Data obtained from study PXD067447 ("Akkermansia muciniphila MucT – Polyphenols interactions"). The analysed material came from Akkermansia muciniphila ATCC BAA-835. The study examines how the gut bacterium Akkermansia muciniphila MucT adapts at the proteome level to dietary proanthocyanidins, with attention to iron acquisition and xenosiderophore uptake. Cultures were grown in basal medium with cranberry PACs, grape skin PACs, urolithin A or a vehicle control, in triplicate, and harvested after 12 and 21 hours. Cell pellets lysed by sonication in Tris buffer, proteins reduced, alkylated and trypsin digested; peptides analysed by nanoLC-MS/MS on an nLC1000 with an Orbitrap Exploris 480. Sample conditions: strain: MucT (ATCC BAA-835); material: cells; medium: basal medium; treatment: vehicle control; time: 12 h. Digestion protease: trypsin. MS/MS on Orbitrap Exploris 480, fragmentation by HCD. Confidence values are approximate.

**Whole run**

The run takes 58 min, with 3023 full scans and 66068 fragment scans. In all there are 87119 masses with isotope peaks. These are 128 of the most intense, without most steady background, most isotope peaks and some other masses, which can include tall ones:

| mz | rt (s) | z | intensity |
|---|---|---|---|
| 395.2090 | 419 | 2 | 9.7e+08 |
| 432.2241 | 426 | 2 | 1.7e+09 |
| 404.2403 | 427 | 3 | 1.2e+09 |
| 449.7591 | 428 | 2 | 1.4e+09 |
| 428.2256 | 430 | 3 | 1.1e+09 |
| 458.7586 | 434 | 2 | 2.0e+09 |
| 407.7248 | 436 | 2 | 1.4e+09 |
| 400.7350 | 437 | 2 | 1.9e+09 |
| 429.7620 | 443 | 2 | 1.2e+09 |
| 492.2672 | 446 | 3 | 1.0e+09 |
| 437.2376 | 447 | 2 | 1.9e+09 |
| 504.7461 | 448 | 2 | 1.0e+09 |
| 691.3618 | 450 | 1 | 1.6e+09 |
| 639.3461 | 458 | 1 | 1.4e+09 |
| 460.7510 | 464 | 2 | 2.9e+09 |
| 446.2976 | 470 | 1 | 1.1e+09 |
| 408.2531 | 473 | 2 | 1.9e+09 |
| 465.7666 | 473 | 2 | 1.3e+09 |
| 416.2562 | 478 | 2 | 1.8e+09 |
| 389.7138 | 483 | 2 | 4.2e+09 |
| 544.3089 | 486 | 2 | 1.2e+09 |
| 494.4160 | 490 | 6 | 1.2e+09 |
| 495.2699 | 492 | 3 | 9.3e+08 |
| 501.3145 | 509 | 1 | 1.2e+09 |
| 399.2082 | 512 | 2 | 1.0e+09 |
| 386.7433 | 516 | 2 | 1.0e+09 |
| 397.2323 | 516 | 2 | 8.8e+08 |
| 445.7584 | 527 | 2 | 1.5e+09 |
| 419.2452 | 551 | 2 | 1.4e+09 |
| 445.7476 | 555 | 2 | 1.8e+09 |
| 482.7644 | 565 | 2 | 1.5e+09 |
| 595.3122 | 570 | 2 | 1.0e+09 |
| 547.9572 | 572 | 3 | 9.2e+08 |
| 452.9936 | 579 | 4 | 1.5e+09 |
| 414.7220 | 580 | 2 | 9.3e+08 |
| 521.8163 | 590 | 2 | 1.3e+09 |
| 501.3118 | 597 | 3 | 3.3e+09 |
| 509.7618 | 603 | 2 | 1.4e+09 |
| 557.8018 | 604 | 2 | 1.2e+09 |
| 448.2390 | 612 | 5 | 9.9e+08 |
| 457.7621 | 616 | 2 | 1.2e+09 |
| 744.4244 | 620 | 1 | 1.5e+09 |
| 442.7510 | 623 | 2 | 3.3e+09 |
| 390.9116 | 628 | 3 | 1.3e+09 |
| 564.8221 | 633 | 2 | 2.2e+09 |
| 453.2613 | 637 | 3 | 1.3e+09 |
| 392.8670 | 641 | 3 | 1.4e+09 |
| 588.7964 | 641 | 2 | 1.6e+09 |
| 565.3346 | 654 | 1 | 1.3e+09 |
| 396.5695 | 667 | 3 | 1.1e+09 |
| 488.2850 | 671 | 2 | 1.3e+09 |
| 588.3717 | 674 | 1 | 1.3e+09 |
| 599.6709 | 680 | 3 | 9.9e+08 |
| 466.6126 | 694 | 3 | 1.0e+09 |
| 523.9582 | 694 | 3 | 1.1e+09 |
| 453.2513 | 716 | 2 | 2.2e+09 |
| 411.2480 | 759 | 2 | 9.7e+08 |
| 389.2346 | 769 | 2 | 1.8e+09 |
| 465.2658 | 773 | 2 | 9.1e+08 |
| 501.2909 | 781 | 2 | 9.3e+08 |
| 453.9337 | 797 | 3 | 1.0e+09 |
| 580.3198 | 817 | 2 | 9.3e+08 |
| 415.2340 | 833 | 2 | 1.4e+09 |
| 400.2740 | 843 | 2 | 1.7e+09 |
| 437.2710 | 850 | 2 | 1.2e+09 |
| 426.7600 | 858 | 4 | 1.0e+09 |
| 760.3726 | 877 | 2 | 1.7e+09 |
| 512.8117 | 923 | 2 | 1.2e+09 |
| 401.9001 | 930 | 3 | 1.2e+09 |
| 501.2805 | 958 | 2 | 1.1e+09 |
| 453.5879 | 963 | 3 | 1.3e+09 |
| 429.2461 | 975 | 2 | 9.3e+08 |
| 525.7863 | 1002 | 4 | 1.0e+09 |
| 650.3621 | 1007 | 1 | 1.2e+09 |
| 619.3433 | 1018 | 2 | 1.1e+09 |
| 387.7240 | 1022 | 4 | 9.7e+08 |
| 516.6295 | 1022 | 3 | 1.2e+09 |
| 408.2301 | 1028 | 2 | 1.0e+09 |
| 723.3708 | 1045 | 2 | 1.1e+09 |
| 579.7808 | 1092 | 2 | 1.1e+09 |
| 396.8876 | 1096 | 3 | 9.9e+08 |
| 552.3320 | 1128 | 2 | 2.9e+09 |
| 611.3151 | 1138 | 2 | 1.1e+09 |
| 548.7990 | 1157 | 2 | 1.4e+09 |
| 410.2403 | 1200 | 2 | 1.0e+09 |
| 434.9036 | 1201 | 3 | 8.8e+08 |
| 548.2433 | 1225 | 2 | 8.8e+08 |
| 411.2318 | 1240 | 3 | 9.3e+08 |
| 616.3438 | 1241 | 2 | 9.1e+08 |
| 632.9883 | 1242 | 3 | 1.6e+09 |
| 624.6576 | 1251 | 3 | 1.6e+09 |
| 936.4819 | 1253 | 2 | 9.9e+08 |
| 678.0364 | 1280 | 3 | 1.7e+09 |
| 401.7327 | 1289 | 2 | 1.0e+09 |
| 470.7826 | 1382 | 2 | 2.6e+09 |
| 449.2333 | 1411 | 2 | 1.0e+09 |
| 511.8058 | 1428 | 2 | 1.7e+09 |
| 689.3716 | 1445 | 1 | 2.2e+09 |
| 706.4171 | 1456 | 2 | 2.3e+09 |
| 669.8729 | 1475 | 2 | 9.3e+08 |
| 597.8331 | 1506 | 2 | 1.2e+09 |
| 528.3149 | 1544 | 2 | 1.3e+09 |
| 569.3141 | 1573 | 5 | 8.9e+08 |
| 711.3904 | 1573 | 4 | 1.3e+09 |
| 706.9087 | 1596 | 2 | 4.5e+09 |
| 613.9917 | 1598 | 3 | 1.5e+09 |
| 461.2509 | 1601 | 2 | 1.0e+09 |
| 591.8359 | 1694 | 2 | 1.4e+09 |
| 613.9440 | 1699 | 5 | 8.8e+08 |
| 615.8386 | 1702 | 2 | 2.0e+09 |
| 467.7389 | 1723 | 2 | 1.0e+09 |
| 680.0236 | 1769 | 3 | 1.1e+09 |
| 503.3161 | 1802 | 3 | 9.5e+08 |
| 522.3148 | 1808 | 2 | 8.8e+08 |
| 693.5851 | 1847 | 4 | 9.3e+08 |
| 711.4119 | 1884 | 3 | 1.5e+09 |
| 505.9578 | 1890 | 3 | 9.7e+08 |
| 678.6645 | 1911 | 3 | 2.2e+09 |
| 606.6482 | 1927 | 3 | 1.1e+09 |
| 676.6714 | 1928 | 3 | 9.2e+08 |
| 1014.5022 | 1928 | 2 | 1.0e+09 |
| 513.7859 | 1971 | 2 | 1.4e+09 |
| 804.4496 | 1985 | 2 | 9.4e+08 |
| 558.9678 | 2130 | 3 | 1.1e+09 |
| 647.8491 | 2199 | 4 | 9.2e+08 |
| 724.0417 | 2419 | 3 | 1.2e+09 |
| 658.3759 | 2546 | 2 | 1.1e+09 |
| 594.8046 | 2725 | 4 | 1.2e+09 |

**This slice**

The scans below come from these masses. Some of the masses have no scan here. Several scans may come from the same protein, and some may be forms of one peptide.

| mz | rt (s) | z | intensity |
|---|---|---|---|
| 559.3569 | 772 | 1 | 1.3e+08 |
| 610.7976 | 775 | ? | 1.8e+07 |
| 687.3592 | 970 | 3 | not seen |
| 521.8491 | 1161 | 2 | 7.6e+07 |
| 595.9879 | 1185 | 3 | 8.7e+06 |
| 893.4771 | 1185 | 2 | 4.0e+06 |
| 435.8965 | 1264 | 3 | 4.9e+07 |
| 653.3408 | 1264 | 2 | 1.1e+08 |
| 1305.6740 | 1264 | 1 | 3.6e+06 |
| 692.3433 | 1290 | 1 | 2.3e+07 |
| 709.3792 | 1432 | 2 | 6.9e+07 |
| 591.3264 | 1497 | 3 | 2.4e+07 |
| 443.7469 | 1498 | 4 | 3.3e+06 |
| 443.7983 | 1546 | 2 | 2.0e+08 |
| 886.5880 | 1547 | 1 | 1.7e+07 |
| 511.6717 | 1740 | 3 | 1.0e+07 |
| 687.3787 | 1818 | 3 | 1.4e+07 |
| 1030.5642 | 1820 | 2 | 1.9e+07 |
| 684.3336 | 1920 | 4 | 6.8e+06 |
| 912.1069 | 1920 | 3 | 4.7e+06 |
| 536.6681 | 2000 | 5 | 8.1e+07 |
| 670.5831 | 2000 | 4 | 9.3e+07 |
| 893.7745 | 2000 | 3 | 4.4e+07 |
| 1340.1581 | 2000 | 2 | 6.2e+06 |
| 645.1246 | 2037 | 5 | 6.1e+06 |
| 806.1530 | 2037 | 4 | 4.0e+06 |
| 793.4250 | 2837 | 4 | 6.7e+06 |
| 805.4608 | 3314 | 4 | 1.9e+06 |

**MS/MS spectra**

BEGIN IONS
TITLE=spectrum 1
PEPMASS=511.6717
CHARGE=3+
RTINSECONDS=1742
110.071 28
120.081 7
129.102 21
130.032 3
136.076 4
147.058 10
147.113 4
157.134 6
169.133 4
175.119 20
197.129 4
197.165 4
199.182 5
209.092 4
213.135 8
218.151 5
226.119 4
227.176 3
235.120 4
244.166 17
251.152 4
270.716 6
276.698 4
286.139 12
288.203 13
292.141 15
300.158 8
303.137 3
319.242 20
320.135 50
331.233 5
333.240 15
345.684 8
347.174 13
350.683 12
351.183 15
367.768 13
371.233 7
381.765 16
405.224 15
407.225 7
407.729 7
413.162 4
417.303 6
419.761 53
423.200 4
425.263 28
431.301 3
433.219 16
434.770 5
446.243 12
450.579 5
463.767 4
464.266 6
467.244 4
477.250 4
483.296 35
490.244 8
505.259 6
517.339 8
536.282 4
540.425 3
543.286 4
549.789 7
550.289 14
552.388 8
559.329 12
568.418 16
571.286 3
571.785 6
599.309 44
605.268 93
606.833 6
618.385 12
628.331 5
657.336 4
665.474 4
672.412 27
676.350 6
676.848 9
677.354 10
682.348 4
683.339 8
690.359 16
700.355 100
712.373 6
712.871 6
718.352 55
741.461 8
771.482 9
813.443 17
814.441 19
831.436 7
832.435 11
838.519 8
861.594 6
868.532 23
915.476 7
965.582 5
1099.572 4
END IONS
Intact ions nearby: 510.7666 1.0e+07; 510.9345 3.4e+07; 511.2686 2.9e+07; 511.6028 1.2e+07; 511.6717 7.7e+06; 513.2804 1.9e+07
First choice: KKVVIPPVLIVCPK (prob. 99%)
From: Non-specific serine/threonine protein kinase (Amuc_1769, B2UMN1)
What each peak is: y(9)++ at 483.296 | y(6) at 672.412 | y(8) at 868.532 | b(2)++ at 129.102 | y(2) at 244.166 | b(7)++ at 381.765 | b(5) at 568.418 | b(6)++ at 333.240 | y(3) at 347.174 | y(4) at 446.243 | y(5) at 559.329 | y(7) at 771.482 | b(8) at 861.594 | y(8)++ at 434.770 | y(9) at 965.582 | y(1) at 147.113 | b(6) at 665.474 | a(5) at 540.425 | b(8)++ at 431.301

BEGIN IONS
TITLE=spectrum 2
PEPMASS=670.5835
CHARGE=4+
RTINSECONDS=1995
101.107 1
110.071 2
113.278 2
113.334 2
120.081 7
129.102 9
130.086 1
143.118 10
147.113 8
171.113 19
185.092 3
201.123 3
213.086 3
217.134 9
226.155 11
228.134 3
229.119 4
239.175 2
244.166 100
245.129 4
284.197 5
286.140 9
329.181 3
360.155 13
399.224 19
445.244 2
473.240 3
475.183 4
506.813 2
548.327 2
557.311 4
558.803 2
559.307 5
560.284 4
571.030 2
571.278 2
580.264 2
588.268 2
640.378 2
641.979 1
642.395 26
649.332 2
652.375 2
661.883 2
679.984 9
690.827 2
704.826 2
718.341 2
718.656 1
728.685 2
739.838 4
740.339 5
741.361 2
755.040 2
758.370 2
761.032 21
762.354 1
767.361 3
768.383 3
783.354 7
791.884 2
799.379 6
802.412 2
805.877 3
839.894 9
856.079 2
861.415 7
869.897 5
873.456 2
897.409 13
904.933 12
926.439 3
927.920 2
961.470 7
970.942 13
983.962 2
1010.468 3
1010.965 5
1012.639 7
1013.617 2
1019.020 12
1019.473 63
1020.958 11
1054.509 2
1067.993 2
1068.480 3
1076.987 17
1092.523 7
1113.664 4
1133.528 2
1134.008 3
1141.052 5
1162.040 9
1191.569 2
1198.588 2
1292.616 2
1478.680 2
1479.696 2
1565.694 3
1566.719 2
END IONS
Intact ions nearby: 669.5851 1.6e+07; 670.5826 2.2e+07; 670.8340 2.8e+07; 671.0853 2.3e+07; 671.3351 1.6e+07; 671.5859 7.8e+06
First choice: LGLDPFDLSGETHRMHAMQLADPK (prob. 99%)
From: Non-specific serine/threonine protein kinase (Amuc_1769, B2UMN1)
What each peak is: y(2) at 244.166 | y(20)+++ at 761.032 | b(4) at 399.224 | b(2) at 171.113 | DPF internal at 360.155 | y(16)++ at 904.933 | y(2)-H2O at 226.155 | a(2) at 143.118 | y(1)-H2O at 129.102 | GLD internal at 286.140 | y(1) at 147.113 | y(15)++ at 861.415 | y(19)++ at 1092.523 | imm. F at 120.081 | y(17)++ at 961.470 | y(21)+++ at 799.379 | b(3) at 284.197 | y(20)++ at 1141.052 | y(18)-NH3++ M+1 at 1010.965 | DPFD internal at 475.183 | y(13)++ at 768.383 | y(18)-NH3++ at 1010.468 | LDPF internal at 473.240 | b(7) at 758.370 | y(19)+++ at 728.685 | imm. H at 110.071 | y(11)++ at 649.332 | y(23)+++ at 856.079 | y(8) at 873.456 | y(10)++ at 571.278 | y(7) at 802.412 | y(1)-NH3 at 130.086 | imm. K at 101.107

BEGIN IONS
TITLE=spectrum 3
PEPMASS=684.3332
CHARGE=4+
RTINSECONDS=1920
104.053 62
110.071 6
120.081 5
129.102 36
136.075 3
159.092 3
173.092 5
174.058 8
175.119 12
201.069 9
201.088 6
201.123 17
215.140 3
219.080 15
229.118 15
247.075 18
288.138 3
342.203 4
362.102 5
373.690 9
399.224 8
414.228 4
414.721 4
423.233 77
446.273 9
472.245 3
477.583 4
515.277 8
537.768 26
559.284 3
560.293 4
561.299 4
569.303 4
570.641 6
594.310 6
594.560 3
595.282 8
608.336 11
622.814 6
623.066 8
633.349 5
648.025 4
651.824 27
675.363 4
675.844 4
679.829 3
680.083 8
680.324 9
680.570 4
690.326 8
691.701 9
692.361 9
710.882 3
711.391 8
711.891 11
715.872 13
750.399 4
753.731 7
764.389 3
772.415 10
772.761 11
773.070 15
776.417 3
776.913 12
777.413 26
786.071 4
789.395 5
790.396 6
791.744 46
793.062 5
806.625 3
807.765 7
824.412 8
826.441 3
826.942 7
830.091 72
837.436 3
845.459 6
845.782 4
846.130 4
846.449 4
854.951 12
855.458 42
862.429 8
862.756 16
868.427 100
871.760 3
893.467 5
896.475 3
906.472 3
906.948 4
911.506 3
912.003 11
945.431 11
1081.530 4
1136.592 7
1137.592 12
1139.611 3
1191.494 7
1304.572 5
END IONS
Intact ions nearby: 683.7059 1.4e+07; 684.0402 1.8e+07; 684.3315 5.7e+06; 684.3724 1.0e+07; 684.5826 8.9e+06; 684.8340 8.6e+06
First choice: MDDGGWMRLEIKLDNDQRDAVTR (prob. 99%)
From: Non-specific serine/threonine protein kinase (Amuc_1769, B2UMN1)
What each peak is: y(22)+++ at 868.427 | y(7)++ at 423.233 | y(21)+++ at 830.091 | imm. M at 104.053 | y(20)+++ at 791.744 | y(11)++ at 651.824 | y(9)++ at 537.768 | b(2) at 247.075 | VT internal at 201.123 | a(2) at 219.080 | y(12)++ at 715.872 | y(1) at 175.119 | b(16)++ at 945.431 | y(13)++ at 772.415 | y(4) at 446.273 | y(17)+++ at 691.701 | y(21)++++ M+1 at 623.066 | p-H2O++++ M+1 at 680.083 | y(13)+++ at 515.277 | y(10)++ at 595.282 | b(10) at 1191.494 | y(18)+++ at 753.731 | y(7) at 845.459 | y(21)++++ at 622.814 | b(3) at 362.102 | b(11) at 1304.572 | y(5) at 561.299 | y(7)-NH3++ at 414.721 | y(12)+++ at 477.583 | y(16)+++ at 648.025 | y(7)-H2O++ at 414.228 | imm. W at 159.092 | p-H2O++++ at 679.829
Probable co-eluting peptide: DLIGVMGVKPIHVMSPAER (3+, m/z 683.71): b(2) at 229.118 | b(3) at 342.203 | b(4) at 399.224 | y(5) at 559.284 | y(6) at 690.326 | y(7) at 789.395 | y(10) at 1136.592

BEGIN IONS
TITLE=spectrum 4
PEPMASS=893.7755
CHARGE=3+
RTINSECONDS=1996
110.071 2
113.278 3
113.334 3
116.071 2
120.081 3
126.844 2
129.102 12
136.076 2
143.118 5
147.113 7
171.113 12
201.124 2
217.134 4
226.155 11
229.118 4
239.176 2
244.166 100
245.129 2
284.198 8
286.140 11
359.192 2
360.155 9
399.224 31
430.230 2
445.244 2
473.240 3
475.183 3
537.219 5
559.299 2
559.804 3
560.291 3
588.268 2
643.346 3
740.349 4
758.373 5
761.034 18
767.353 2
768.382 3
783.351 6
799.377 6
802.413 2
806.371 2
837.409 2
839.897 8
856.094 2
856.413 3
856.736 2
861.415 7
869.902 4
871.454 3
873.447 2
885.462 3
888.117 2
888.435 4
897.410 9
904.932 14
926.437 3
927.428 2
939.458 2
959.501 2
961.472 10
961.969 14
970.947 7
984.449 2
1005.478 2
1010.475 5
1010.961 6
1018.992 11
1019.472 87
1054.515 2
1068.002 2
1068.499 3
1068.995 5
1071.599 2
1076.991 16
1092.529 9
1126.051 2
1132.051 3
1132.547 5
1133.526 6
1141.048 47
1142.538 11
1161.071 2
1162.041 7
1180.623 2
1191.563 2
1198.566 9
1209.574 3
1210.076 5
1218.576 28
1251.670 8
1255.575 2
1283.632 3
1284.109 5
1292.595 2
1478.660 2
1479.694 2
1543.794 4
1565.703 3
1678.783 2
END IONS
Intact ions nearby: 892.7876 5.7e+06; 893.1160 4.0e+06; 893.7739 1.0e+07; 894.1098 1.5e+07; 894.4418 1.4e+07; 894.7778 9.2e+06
Same neutral mass as scan 2, at another charge and at about the same time. Recurring here: scan 2's y(8), y(13)++, y(15)++, y(16)++, y(17)++, y(19)++, y(20)++ and y(21)+++.
First choice: LGLDPFDLSGETHRMHAMQLADPK (prob. 99%)
From: Non-specific serine/threonine protein kinase (Amuc_1769, B2UMN1)
What each peak is: y(2) at 244.166 | y(20)++ at 1141.048 | b(4) at 399.224 | b(22)++ at 1218.576 | y(17)++ M+1 at 961.969 | y(16)++ at 904.932 | b(2) at 171.113 | y(1)-H2O at 129.102 | GLD internal at 286.140 | y(2)-H2O at 226.155 | y(18)++ at 1018.992 | y(17)++ at 961.472 | DPF internal at 360.155 | y(19)++ at 1092.529 | y(21)++ at 1198.566 | b(3) at 284.198 | y(1) at 147.113 | y(15)++ at 861.415 | y(21)+++ at 799.377 | y(20)-H2O++ M+1 at 1132.547 | b(7) at 758.373 | a(2) at 143.118 | b(19)++ at 1068.995 | y(18)-NH3++ at 1010.475 | b(22)-H2O++ M+1 at 1210.076 | LD internal at 229.118 | PF-CO internal at 217.134 | imm. F at 120.081 | y(20)-H2O++ at 1132.051 | y(13)++ at 768.382 | DPFD internal at 475.183 | b(8) at 871.454 | b(22)-H2O++ at 1209.574 | LDPF internal at 473.240 | b(6) at 643.346 | y(3) at 359.192 | y(7) at 802.413 | y(8) at 873.447 | PF internal at 245.129 | imm. H at 110.071 | b(17)++ at 939.458 | LS internal at 201.124 | y(4) at 430.230 | b(21)++ at 1161.071

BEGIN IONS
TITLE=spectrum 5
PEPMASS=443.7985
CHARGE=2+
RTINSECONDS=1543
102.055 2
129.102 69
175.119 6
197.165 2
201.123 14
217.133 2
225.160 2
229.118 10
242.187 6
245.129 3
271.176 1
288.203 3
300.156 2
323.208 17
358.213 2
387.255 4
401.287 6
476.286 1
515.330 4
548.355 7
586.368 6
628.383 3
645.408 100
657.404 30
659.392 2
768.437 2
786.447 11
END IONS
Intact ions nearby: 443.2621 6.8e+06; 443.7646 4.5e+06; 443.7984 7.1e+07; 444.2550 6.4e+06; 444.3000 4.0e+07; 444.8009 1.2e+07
First choice: LKPFLLR (prob. 99%)
From: Non-specific serine/threonine protein kinase (Amuc_1769, B2UMN1)
What each peak is: y(5) at 645.408 | y(5)++ at 323.208 | y(4) at 548.355 | y(1) at 175.119 | y(3) at 401.287 | b(2) at 242.187 | y(6)++ at 387.255 | y(5)-NH3 at 628.383 | y(2) at 288.203 | PF internal at 245.129 | PFL internal at 358.213 | PF-CO internal at 217.133 | b(2)-NH3 at 225.160 | y(2)-NH3 at 271.176

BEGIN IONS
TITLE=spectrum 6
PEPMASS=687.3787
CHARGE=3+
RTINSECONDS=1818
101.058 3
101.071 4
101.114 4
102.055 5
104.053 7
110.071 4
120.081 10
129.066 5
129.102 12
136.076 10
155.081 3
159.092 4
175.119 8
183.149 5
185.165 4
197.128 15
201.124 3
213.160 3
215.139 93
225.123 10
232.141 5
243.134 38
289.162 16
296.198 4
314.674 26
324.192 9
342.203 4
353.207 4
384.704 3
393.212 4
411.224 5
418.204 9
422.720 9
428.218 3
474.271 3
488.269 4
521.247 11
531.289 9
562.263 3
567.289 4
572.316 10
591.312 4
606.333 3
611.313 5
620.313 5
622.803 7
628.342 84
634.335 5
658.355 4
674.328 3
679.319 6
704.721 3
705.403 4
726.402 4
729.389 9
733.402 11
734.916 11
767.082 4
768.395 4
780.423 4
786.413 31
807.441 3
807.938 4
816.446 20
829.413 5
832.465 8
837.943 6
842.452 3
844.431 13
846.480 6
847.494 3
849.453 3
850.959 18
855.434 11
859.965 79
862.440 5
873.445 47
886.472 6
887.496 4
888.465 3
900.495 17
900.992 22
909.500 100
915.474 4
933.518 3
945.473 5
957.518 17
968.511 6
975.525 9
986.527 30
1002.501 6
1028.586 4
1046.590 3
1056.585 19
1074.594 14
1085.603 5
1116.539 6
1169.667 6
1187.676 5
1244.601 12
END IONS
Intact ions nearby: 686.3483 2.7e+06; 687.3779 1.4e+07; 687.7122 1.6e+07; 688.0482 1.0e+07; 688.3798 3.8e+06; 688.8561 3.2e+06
First choice: EIVSYNRLVLSGTPIENR (prob. 99%)
From: Non-specific serine/threonine protein kinase (Amuc_1769, B2UMN1)
What each peak is: y(16)++ at 909.500 | a(2) at 215.139 | y(5) at 628.342 | y(15)++ at 859.965 | y(8) at 873.445 | b(2) at 243.134 | y(7) at 786.413 | y(9) at 986.527 | y(5)++ at 314.674 | y(16)-NH3++ at 900.992 | y(14)++ at 816.446 | b(9)-H2O at 1056.585 | y(15)-H2O++ at 850.959 | b(8)-H2O at 957.518 | y(16)-H2O++ at 900.495 | y(2) at 289.162 | b(9) at 1074.594 | b(7)-H2O at 844.431 | y(13)++ at 734.916 | y(8)-H2O at 855.434 | SYNR internal at 521.247 | imm. Y at 136.076 | b(2)-H2O at 225.123 | b(7)-H2O++ at 422.720 | b(8) at 975.525 | y(3) at 418.204 | y(4) at 531.289 | y(6) at 729.389 | b(3)-H2O at 324.192 | y(1) at 175.119 | b(10)-H2O at 1169.667 | y(9)-H2O at 968.511 | b(4)-H2O at 411.224 | y(5)-NH3 at 611.313 | b(10) at 1187.676 | b(7) at 862.440 | a(1) at 102.055 | y(10) at 1085.603 | b(3) at 342.203 | y(14)-NH3++ at 807.938 | y(7)-H2O at 768.395 | IV-CO internal at 185.165 | y(13)-NH3++ at 726.402 | b(8)++ at 488.269 | y(14)-H2O++ at 807.441 | LS internal at 201.124 | y(8)-H2O++ at 428.218 | y(7)-H2O++ at 384.704 | IV internal at 213.160

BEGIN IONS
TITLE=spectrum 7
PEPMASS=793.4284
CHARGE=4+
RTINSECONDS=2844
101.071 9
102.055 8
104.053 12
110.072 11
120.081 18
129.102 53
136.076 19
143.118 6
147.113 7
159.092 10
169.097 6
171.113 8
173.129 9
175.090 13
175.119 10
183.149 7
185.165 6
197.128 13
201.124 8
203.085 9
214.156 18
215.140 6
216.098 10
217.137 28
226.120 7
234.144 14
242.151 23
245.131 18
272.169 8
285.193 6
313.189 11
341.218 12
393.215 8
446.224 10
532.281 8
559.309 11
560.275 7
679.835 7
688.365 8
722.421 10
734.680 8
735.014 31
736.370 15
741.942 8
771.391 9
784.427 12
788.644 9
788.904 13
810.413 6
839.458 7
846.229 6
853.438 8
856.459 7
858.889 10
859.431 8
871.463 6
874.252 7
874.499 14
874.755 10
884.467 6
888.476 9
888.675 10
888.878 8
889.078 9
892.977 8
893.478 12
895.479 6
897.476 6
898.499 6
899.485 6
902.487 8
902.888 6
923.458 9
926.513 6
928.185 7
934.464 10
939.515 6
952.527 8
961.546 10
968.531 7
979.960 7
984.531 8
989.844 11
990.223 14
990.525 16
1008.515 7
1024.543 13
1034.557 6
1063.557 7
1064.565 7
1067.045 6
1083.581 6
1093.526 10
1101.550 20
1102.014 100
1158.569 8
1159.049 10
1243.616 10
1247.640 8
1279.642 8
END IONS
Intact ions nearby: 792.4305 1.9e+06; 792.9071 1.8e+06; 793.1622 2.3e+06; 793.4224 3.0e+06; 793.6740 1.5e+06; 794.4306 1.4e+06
First choice: VCGETLNQIKWLTVILDEGQQIKNPDSK via the M+1 peak (prob. 80%); VCGETLN(+0.98)QIKWLTVILDEGQQIKNPDSK (prob. 5%)
From: Non-specific serine/threonine protein kinase (Amuc_1769, B2UMN1)
What each peak is, assuming the first: y(1)-H2O at 129.102 | y(13)++ at 736.370 | y(2) at 234.144 | y(3)++ at 175.090 | p-NH3++++ at 788.904 | y(16)++ M+1 at 893.478 | y(7)-NH3 at 784.427 | imm. W at 159.092 | y(4) at 446.224 | y(11) at 1243.616 | b(2) at 203.085 | imm. Q at 101.071 | y(16)++ at 892.977 | imm. E at 102.055 | y(6) at 688.365 | y(22)+++ at 856.459 | y(12)++ at 679.835 | b(27)+++ at 1008.515 | y(1) at 147.113 | y(5) at 560.275 | y(16)-NH3++ at 884.467

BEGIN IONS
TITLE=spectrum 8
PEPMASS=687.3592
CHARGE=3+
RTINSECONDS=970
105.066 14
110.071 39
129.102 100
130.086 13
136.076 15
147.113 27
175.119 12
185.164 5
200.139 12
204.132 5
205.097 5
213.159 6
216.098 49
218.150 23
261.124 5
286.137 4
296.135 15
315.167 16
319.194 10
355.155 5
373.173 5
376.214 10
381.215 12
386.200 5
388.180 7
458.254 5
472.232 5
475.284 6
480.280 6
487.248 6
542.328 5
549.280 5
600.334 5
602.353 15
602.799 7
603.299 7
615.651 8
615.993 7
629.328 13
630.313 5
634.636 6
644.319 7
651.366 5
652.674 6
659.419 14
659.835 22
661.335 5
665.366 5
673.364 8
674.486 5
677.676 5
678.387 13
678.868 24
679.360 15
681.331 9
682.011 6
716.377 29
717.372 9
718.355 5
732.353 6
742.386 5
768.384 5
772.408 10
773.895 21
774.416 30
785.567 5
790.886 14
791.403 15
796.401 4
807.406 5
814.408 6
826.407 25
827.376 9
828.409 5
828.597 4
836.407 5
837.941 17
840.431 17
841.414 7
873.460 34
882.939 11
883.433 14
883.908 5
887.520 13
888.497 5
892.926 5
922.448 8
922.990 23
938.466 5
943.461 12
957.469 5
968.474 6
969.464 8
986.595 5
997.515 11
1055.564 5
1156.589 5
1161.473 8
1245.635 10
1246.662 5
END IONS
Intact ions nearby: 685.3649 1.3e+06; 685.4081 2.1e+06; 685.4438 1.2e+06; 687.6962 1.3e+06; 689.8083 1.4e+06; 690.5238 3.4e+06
First choice: SQVAKDLPPRTEEEVYAK (prob. 99%)
From: Non-specific serine/threonine protein kinase (Amuc_1769, B2UMN1)
What each peak is: y(1)-H2O at 129.102 | b(2) at 216.098 | y(15)++ at 873.460 | y(12)++ at 716.377 | y(1) at 147.113 | y(16)++ at 922.990 | y(2) at 218.150 | y(11)++ at 659.835 | y(13)++ at 773.895 | y(14)++ at 837.941 | b(15)++ at 840.431 | b(3) at 315.167 | imm. Y at 136.076 | b(14)++ at 790.886 | y(1)-NH3 at 130.086 | b(6) at 629.328 | y(2)-H2O at 200.139 | y(3) at 381.215 | b(13)-H2O++ at 717.372 | y(10)-NH3++ M+1 at 603.299 | y(10)-NH3++ at 602.799 | y(4) at 480.280 | y(8) at 968.474 | b(4) at 386.200 | b(17)++ at 957.469

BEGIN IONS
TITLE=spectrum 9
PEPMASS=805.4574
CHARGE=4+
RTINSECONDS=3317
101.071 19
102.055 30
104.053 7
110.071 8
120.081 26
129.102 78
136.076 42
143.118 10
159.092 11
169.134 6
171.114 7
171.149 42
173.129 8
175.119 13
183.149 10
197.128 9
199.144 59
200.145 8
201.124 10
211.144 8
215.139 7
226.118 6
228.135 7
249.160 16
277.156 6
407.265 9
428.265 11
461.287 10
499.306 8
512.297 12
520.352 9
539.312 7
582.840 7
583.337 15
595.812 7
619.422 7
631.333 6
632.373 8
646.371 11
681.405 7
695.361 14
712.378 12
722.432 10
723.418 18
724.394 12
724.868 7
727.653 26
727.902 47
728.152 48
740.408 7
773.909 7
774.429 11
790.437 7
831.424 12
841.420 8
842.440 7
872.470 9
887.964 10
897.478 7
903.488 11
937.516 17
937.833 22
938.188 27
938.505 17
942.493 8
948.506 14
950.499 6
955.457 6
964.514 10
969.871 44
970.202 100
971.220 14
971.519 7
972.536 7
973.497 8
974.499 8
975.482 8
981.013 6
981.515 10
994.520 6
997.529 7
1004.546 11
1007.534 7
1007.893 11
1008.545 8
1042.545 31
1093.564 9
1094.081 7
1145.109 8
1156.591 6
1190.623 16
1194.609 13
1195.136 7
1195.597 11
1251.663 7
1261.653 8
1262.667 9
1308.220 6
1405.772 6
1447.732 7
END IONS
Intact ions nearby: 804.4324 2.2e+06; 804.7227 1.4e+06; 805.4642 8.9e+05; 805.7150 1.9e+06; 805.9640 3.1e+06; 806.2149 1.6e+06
First choice: VVIPPVLIVCPKSVLDVWAGETEKFAPGVR (prob. 99%)
From: Non-specific serine/threonine protein kinase (Amuc_1769, B2UMN1)
What each peak is: y(27)+++ M+1 at 970.202 | b(2) at 199.144 | y(27)++++ M+2 at 728.152 | y(27)++++ M+1 at 727.902 | y(27)+++ at 969.871 | a(2) at 171.149 | imm. E at 102.055 | y(27)++++ at 727.653 | imm. F at 120.081 | y(26)+++ at 937.516 | y(11) at 1190.623 | y(22)++ at 1194.609 | y(1) at 175.119 | y(15)++ at 831.424 | y(4) at 428.265 | imm. W at 159.092 | y(9) at 1004.546 | y(6) at 646.371 | y(18)++ M+1 at 981.515 | y(16)++ at 887.964 | y(12) M+1 at 1262.667 | VIPP internal at 407.265 | PPVLI internal at 520.352 | y(21)++ at 1145.109 | y(12) at 1261.653 | y(5) at 499.306 | y(13) at 1447.732 | PPVLIV internal at 619.422 | y(14)++ at 773.909 | y(11)++ at 595.812 | y(12)++ at 631.333 | APG internal at 226.118 | y(18)++ at 981.013 | y(26)++ at 1405.772

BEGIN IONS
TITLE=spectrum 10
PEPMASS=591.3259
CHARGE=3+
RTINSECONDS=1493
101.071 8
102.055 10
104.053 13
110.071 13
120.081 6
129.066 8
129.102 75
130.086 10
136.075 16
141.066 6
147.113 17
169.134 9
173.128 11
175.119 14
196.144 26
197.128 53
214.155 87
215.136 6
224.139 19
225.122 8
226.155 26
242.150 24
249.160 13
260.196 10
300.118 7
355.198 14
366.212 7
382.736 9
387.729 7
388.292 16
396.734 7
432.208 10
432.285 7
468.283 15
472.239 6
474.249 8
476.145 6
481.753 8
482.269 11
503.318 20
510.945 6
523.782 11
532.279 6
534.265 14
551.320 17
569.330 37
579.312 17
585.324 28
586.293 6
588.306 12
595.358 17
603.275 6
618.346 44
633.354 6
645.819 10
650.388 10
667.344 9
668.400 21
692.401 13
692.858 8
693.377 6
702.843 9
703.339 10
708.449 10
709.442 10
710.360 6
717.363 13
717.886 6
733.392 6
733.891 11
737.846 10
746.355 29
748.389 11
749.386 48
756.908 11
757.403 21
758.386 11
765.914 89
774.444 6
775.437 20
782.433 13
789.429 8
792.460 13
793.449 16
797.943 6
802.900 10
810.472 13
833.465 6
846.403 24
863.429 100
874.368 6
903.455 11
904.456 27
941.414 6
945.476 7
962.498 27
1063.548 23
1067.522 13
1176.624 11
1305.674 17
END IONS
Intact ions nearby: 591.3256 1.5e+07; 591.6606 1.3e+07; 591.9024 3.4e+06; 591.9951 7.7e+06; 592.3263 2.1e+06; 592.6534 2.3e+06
First choice: QLPKELTVNMDDKLK (prob. 99%)
From: Non-specific serine/threonine protein kinase (Amuc_1769, B2UMN1)
What each peak is: y(7) at 863.429 | y(13)++ at 765.914 | a(2) at 214.155 | y(1)-H2O at 129.102 | y(6) at 749.386 | y(5) at 618.346 | PKELT internal at 569.330 | p-H2O+++ at 585.324 | y(8) at 962.498 | PK internal at 226.155 | b(2) at 242.150 | y(7)-NH3 at 846.403 | y(9) at 1063.548 | PKELTV internal at 668.400 | y(13)-NH3++ at 757.403 | y(4) at 503.318 | b(2)-H2O at 224.139 | b(5)-NH3 at 579.312 | y(1) at 147.113 | y(11) at 1305.674 | y(3) at 388.292 | b(7)-NH3 at 793.449 | LPKE internal at 468.283 | PKE internal at 355.198 | b(7)-H2O at 792.460 | b(6)-NH3 at 692.401 | b(7) at 810.472 | imm. M at 104.053 | y(13)-H2O++ at 756.908 | y(10) at 1176.624 | y(1)-NH3 at 130.086 | y(2) at 260.196 | imm. E at 102.055 | a(1) at 101.071 | y(8)++ at 481.753 | b(2)-NH3 at 225.122 | b(7)-H2O++ at 396.734 | y(8)-NH3 at 945.476 | DDKL internal at 472.239 | y(9)++ at 532.279 | y(13)+++ at 510.945 | NMDD internal at 476.145

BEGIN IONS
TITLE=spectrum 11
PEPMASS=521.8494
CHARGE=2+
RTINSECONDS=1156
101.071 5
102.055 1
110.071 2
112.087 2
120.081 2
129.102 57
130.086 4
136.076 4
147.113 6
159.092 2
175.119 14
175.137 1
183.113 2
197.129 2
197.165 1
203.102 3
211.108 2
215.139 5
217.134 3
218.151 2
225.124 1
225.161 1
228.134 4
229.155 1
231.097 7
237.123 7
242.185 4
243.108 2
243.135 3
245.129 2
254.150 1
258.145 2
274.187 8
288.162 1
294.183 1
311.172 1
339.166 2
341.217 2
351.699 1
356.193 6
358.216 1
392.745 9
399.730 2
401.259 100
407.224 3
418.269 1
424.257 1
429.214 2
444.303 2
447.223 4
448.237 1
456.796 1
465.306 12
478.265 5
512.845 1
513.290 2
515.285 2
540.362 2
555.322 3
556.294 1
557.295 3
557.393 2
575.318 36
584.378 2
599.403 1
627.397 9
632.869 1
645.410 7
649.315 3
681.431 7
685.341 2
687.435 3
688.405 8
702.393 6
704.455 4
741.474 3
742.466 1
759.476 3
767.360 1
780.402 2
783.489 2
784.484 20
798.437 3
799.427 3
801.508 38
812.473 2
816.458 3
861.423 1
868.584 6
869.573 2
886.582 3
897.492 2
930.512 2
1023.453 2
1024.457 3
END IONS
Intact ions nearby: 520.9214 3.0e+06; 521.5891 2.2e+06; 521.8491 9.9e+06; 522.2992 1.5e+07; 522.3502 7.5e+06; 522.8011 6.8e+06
Relative to scan 5, this peptide measures about 156.10 Da heavier. The peaks in common include that scan's b(2) and y(1). Shifted by that mass, divided by the ion's charge: scan 5's y(2) to 444.303 (y(3) here), y(3) to 557.393 (y(4) here), y(4) to 704.455 (y(5) here), y(5) to 801.508 (y(6) here), y(5)++ to 401.259 (y(6)++ here).
First choice: LKPFLLRR (prob. 99%)
From: Non-specific serine/threonine protein kinase (Amuc_1769, B2UMN1)
What each peak is: y(6)++ at 401.259 | y(6) at 801.508 | y(6)-NH3 at 784.484 | y(1) at 175.119 | y(7)++ at 465.306 | PFLLR internal at 627.397 | y(6)-NH3++ at 392.745 | b(7) at 868.584 | b(2) at 242.185 | y(5) at 704.455 | y(5)-NH3 at 687.435 | PF-CO internal at 217.134 | y(3) at 444.303 | imm. R-NH3 at 112.087 | y(4) at 557.393 | PF internal at 245.129 | y(4)-NH3 at 540.362 | imm. F at 120.081 | y(7)-NH3++ at 456.796 | b(2)-NH3 at 225.161 | p-H2O++ at 512.845
Probable co-eluting peptide: LNQLPPYAK (2+, m/z 522.30): y(1) at 147.113 | y(2) at 218.151 | b(2) at 228.134 | b(3) at 356.193 | y(4) at 478.265 | y(5) at 575.318 | y(6) at 688.405 | y(7) at 816.458

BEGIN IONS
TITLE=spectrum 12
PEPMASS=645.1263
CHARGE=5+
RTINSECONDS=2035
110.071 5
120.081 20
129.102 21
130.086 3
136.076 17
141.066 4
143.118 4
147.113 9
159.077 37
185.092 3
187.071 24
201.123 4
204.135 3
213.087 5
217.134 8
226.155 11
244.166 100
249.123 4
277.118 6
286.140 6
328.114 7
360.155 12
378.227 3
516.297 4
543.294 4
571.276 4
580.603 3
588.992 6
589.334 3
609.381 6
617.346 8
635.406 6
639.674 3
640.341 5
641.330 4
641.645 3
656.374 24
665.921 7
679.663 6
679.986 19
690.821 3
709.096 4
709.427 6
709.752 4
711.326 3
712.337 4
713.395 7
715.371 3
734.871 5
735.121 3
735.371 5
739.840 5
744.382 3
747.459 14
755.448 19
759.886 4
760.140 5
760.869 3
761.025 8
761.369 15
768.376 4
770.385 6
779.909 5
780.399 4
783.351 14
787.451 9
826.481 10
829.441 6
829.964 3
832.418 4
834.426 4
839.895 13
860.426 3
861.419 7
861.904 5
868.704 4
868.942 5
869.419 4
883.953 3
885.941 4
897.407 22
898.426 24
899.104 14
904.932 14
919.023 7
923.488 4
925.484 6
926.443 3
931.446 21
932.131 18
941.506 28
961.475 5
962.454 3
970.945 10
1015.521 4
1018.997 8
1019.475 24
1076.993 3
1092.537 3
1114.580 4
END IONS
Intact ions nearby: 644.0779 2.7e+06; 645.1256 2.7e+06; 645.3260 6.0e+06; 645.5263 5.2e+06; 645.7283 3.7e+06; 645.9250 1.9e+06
Against scan 2, the neutral mass is about 542.29 Da heavier. The peaks in common include scan 2's y(1), y(2), y(10)++, y(13)++, y(15)++, y(16)++ and y(17)++. Shifted by that mass: scan 2's b(2) to 713.395 (b(7) here), b(3) to 826.481 (b(8) here), b(4) to 941.506 (b(9) here).
First choice: DAVTRLGLDPFDLSGETHRMHAMQLADPK (prob. 99%)
From: Non-specific serine/threonine protein kinase (Amuc_1769, B2UMN1)
What each peak is: y(2) at 244.166 | a(2) at 159.077 | b(9) at 941.506 | b(6) at 656.374 | b(2) at 187.071 | y(1)-H2O at 129.102 | imm. F at 120.081 | y(16)++ at 904.932 | DPF internal at 360.155 | y(2)-H2O at 226.155 | b(8) at 826.481 | y(1) at 147.113 | y(18)++ at 1018.997 | y(15)++ at 861.419 | b(7) at 713.395 | b(3) at 286.140 | y(18)+++ at 679.663 | y(17)++ at 961.475 | DP internal at 213.087 | imm. H at 110.071 | VT internal at 201.123 | y(13)++ at 768.376 | b(9)-H2O at 923.488 | b(17)-NH3++ at 885.941 | y(10)++ at 571.276 | b(5) at 543.294 | y(1)-NH3 at 130.086 | DP-CO internal at 185.092

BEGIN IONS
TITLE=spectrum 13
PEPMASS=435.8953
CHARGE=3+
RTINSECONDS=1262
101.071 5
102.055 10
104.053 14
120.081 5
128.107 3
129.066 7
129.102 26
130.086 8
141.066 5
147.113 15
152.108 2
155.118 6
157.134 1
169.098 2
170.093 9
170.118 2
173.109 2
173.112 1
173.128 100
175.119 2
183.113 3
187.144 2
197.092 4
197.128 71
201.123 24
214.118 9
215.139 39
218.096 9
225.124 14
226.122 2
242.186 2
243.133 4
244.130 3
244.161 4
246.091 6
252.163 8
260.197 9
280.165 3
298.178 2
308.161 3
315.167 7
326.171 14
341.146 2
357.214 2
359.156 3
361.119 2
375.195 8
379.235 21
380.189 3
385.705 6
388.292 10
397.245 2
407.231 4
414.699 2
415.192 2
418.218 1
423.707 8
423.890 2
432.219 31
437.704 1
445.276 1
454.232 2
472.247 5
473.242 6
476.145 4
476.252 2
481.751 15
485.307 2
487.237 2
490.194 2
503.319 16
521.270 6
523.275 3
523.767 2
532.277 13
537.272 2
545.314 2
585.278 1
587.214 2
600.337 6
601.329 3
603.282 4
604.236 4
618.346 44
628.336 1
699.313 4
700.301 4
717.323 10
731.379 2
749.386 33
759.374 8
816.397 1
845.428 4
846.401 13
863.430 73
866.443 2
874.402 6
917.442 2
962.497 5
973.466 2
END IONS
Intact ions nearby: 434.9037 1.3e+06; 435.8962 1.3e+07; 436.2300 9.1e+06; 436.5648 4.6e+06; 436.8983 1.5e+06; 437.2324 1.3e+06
Compared with scan 10, this peptide measures about 466.29 Da lighter. Recurring here: scan 10's y(3), y(4), y(5), y(6), y(7), y(8), y(8)++ and y(9)++.
First choice: ELTVNMDDKLK (prob. 99%)
From: Non-specific serine/threonine protein kinase (Amuc_1769, B2UMN1)
What each peak is: TV-CO internal at 173.128 | y(7) at 863.430 | y(5) at 618.346 | a(2) at 215.139 | y(6) at 749.386 | y(7)++ at 432.219 | y(1)-H2O at 129.102 | TV internal at 201.123 | y(4) at 503.319 | y(8)++ at 481.751 | y(1) at 147.113 | imm. M at 104.053 | b(3)-H2O at 326.171 | b(2)-H2O at 225.124 | y(7)-NH3 at 846.401 | y(9)++ at 532.277 | y(3) at 388.292 | a(1) at 102.055 | y(2) at 260.197 | NM-CO internal at 218.096 | VN internal at 214.118 | y(6)++ at 375.195 | y(4)++ at 252.163 | y(1)-NH3 at 130.086 | y(7)-NH3++ at 423.707 | TVN internal at 315.167 | NM internal at 246.091 | y(5)-H2O at 600.337 | y(8)-NH3++ at 473.242 | y(8) at 962.497 | b(2) at 243.133 | NMDD internal at 476.145 | DK internal at 244.130 | y(9)-H2O++ at 523.275 | DDK internal at 359.156 | TV-H2O internal at 183.113 | y(6)-H2O at 731.379 | NMD internal at 361.119 | y(4)-H2O at 485.307 | DKL internal at 357.214 | MDDK internal at 490.194 | y(2)-H2O at 242.186 | y(9)-NH3++ at 523.767

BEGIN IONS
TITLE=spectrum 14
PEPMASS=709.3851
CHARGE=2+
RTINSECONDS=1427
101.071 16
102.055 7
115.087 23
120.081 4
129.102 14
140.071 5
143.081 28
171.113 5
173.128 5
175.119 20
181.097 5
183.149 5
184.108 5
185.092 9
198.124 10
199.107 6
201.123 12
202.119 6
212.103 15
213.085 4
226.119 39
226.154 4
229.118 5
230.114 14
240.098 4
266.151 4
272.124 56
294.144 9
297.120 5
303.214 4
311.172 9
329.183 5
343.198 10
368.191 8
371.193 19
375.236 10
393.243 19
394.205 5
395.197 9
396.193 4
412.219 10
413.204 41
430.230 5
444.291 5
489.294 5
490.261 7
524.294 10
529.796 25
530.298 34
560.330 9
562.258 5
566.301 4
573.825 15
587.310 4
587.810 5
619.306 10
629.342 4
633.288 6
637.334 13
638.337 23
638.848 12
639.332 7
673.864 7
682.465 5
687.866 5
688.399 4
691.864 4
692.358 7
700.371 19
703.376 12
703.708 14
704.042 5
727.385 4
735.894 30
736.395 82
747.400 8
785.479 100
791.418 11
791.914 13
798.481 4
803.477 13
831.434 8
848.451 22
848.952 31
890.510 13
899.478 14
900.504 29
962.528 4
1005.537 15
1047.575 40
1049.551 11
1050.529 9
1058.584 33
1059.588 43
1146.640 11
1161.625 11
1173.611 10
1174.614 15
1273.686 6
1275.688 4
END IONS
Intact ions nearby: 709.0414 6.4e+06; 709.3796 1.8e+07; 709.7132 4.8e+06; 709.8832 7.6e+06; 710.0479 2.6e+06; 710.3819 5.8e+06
First choice: AAEVFDPKAWKR (prob. 99%)
From: Non-specific serine/threonine protein kinase (Amuc_1769, B2UMN1)
What each peak is: y(6) at 785.479 | b(3) at 272.124 | y(8) at 1047.575 | y(7) at 900.504 | b(2) at 143.081 | a(2) at 115.087 | y(1) at 175.119 | y(6)++ at 393.243 | b(4) at 371.193 | y(9)++ at 573.825 | y(9) at 1146.640 | DPKA internal at 412.219 | y(8)++ at 524.294 | a(4) at 343.198 | y(4) at 560.330 | imm. E at 102.055 | y(11)++ at 673.864 | b(6) at 633.288 | y(3) at 489.294 | y(10) at 1275.688 | y(2) at 303.214 | imm. F at 120.081 | y(10)-H2O++ at 629.342
Probable co-eluting peptide: QTVTPQPTVDPLTKEDISR (3+, m/z 709.04): b(2) at 230.114 | b(3) at 329.183 | y(3) at 375.236 | b(4) at 430.230 | y(4) at 490.261 | y(5) at 619.306 | y(6) at 747.400 | y(7) at 848.451 | y(9) at 1058.584 | y(10) at 1173.611

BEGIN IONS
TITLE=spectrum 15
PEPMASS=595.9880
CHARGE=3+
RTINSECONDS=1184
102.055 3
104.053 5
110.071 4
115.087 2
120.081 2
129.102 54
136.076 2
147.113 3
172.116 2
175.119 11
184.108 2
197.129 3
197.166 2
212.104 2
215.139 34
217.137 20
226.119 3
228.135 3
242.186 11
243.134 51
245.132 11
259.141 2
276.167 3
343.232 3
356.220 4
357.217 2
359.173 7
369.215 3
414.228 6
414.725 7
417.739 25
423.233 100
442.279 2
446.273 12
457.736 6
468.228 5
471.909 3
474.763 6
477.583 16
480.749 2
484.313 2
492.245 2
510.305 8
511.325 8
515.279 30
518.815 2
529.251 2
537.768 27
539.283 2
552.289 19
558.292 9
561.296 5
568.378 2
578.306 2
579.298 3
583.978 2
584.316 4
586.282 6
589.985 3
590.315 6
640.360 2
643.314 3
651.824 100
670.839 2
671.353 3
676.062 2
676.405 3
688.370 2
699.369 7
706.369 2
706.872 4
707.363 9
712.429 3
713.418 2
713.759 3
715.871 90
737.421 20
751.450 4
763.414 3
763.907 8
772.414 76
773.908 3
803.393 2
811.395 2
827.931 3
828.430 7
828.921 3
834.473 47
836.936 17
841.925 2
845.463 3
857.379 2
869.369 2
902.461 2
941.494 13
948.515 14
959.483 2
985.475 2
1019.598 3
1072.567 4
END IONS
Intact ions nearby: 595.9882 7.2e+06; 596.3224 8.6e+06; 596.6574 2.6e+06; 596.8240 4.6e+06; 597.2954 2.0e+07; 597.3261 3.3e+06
Against scan 3, this peptide measures about 948.36 Da lighter. Recurring here: that scan's y(7), y(7)++, y(9)++, y(11)++, y(12)++, y(12)+++, y(13)++ and y(13)+++. Moved by the same mass: that scan's b(10) to 243.134 (b(2) here), b(11) to 356.220 (b(3) here).
First choice: LEIKLDNDQRDAVTR (prob. 99%)
From: Non-specific serine/threonine protein kinase (Amuc_1769, B2UMN1)
What each peak is: y(7)++ at 423.233 | y(11)++ at 651.824 | y(12)++ at 715.871 | y(13)++ at 772.414 | b(2) at 243.134 | a(2) at 215.139 | y(13)+++ at 515.279 | y(9)++ at 537.768 | y(14)++ at 836.936 | y(12)+++ at 477.583 | b(8) at 941.494 | y(4) at 446.273 | IK internal at 242.186 | y(1) at 175.119 | y(14)+++ at 558.292 | y(12)-NH3++ at 707.363 | y(13)-NH3++ at 763.907 | y(7)-NH3 at 828.430 | y(7)-NH3++ at 414.725 | y(10)-H2O++ at 586.282 | p-NH3+++ at 590.315 | y(7)-H2O++ at 414.228 | y(5) at 561.296 | b(3) at 356.220 | y(12)-H2O++ at 706.872 | y(13)-H2O++ at 763.414 | y(2) at 276.167 | y(11)-NH3++ at 643.314 | y(14)-H2O++ at 827.931 | y(7) at 845.463 | b(6) at 712.429 | p-H2O+++ at 589.985 | imm. E at 102.055 | b(12)++ at 706.369 | y(8)++ at 480.749 | b(4) at 484.313 | y(2)-NH3 at 259.141 | b(11)++ at 670.839 | y(9)-NH3++ at 529.251
Probable co-eluting peptide: MLNPPEPAPVK (2+, m/z 596.82): y(1) at 147.113 | b(2) at 245.132 | y(3) at 343.232 | b(3) at 359.173 | y(5) at 511.325 | y(7) at 737.421 | y(8) at 834.473 | y(9) at 948.515

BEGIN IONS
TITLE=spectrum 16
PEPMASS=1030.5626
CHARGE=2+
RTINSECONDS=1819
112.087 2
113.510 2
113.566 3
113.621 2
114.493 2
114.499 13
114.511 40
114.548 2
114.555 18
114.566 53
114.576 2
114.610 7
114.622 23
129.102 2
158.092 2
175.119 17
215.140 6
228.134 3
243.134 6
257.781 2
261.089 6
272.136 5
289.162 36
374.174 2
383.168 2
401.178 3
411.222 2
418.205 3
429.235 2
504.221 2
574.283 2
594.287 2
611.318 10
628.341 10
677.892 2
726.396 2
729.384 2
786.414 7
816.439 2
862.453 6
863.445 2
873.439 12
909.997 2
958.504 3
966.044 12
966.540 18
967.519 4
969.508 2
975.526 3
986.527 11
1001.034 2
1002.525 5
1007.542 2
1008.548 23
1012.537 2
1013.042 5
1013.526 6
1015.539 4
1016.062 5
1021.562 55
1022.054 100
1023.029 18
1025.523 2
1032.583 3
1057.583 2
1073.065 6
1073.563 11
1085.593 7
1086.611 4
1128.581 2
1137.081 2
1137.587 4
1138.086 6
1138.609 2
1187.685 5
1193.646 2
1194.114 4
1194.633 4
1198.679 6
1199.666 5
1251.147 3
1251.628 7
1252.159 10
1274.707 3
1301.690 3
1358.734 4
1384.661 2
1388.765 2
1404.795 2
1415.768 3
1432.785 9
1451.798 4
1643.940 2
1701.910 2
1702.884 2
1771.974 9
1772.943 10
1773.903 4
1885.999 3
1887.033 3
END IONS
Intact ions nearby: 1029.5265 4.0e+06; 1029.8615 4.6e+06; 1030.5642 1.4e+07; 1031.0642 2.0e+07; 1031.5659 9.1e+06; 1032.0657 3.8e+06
Same neutral mass as scan 6, at another charge and at about the same time. The peaks in common include that scan's y(3), y(5), y(6), y(7), y(8), y(9), y(10) and y(14)++.
First choice: EIVSYNRLVLSGTPIENR (prob. 99%)
From: Non-specific serine/threonine protein kinase (Amuc_1769, B2UMN1)
What each peak is: p-NH3++ at 1022.054 | p-H2O++ at 1021.562 | y(2) at 289.162 | y(17)++ M+1 at 966.540 | y(1) at 175.119 | y(17)++ at 966.044 | y(8) at 873.439 | y(9) at 986.527 | y(5) at 628.341 | y(5)-NH3 at 611.318 | b(13) at 1432.785 | b(16) at 1771.974 | y(7) at 786.414 | y(10) at 1085.593 | y(11) at 1198.679 | b(2) at 243.134 | b(7) at 862.453 | a(2) at 215.140 | b(10) at 1187.685 | y(2)-NH3 at 272.136 | y(13)-NH3 at 1451.798 | b(8)-NH3 at 958.504 | b(13)-NH3 at 1415.768 | y(3)-NH3 at 401.178 | b(17) at 1885.999 | y(3) at 418.205 | b(8) at 975.526 | b(11) at 1274.707 | y(12)++ at 677.892 | y(15)-NH3 at 1701.910 | y(6) at 729.384 | y(1)-NH3 at 158.092 | b(9)-NH3 at 1057.583 | y(9)-NH3 at 969.508 | imm. R-NH3 at 112.087 | y(13)-NH3++ at 726.396 | b(4) at 429.235 | b(5)-H2O at 574.283 | y(14)++ at 816.439 | b(4)-H2O at 411.222

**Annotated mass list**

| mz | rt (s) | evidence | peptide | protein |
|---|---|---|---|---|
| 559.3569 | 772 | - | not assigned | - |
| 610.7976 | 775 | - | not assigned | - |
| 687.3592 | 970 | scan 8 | SQVAKDLPPRTEEEVYAK | Non-specific serine/threonine protein kinase (B2UMN1) |
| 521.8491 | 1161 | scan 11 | LKPFLLRR | Non-specific serine/threonine protein kinase (B2UMN1) |
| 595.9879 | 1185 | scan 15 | LEIKLDNDQRDAVTR | Non-specific serine/threonine protein kinase (B2UMN1) |
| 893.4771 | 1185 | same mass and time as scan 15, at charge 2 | LEIKLDNDQRDAVTR | Non-specific serine/threonine protein kinase (B2UMN1) |
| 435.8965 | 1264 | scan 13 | ELTVNMDDKLK | Non-specific serine/threonine protein kinase (B2UMN1) |
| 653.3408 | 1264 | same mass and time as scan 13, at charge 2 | ELTVNMDDKLK | Non-specific serine/threonine protein kinase (B2UMN1) |
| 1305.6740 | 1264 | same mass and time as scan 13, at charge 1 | ELTVNMDDKLK | Non-specific serine/threonine protein kinase (B2UMN1) |
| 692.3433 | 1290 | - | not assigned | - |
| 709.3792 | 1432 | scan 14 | AAEVFDPKAWKR | Non-specific serine/threonine protein kinase (B2UMN1) |
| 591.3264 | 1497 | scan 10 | QLPKELTVNMDDKLK | Non-specific serine/threonine protein kinase (B2UMN1) |
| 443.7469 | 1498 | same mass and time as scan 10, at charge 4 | QLPKELTVNMDDKLK | Non-specific serine/threonine protein kinase (B2UMN1) |
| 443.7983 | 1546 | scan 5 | LKPFLLR | Non-specific serine/threonine protein kinase (B2UMN1) |
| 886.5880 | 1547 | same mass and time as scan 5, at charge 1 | LKPFLLR | Non-specific serine/threonine protein kinase (B2UMN1) |
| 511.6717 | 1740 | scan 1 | KKVVIPPVLIVCPK | Non-specific serine/threonine protein kinase (B2UMN1) |
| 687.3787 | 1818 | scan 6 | EIVSYNRLVLSGTPIENR | Non-specific serine/threonine protein kinase (B2UMN1) |
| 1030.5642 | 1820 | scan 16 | EIVSYNRLVLSGTPIENR | Non-specific serine/threonine protein kinase (B2UMN1) |
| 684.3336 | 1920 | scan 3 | MDDGGWMRLEIKLDNDQRDAVTR | Non-specific serine/threonine protein kinase (B2UMN1) |
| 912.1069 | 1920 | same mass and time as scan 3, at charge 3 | MDDGGWMRLEIKLDNDQRDAVTR | Non-specific serine/threonine protein kinase (B2UMN1) |
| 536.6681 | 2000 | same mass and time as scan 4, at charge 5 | LGLDPFDLSGETHRMHAMQLADPK | Non-specific serine/threonine protein kinase (B2UMN1) |
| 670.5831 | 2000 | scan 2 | LGLDPFDLSGETHRMHAMQLADPK | Non-specific serine/threonine protein kinase (B2UMN1) |
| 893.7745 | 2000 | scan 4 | LGLDPFDLSGETHRMHAMQLADPK | Non-specific serine/threonine protein kinase (B2UMN1) |
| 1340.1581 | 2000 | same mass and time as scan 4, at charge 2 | LGLDPFDLSGETHRMHAMQLADPK | Non-specific serine/threonine protein kinase (B2UMN1) |
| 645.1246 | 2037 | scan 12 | DAVTRLGLDPFDLSGETHRMHAMQLADPK | Non-specific serine/threonine protein kinase (B2UMN1) |
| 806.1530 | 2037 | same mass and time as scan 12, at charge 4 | DAVTRLGLDPFDLSGETHRMHAMQLADPK | Non-specific serine/threonine protein kinase (B2UMN1) |
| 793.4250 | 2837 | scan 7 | VCGETLNQIKWLTVILDEGQQIKNPDSK via the M+1 peak (uncertain) | Non-specific serine/threonine protein kinase (B2UMN1) |
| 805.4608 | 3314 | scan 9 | VVIPPVLIVCPKSVLDVWAGETEKFAPGVR | Non-specific serine/threonine protein kinase (B2UMN1) |

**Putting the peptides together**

- Scans 1, 2, 3, 4, 5, 6, 7, 8, 9, 10, 11, 12, 13, 14, 15 and 16: 14 peptides of Non-specific serine/threonine protein kinase (Amuc_1769, B2UMN1). These scans cover residues 550-564, 618-676, 754-785, 816-843, 850-867, 909-916 and 919-936 of its 1171 residues.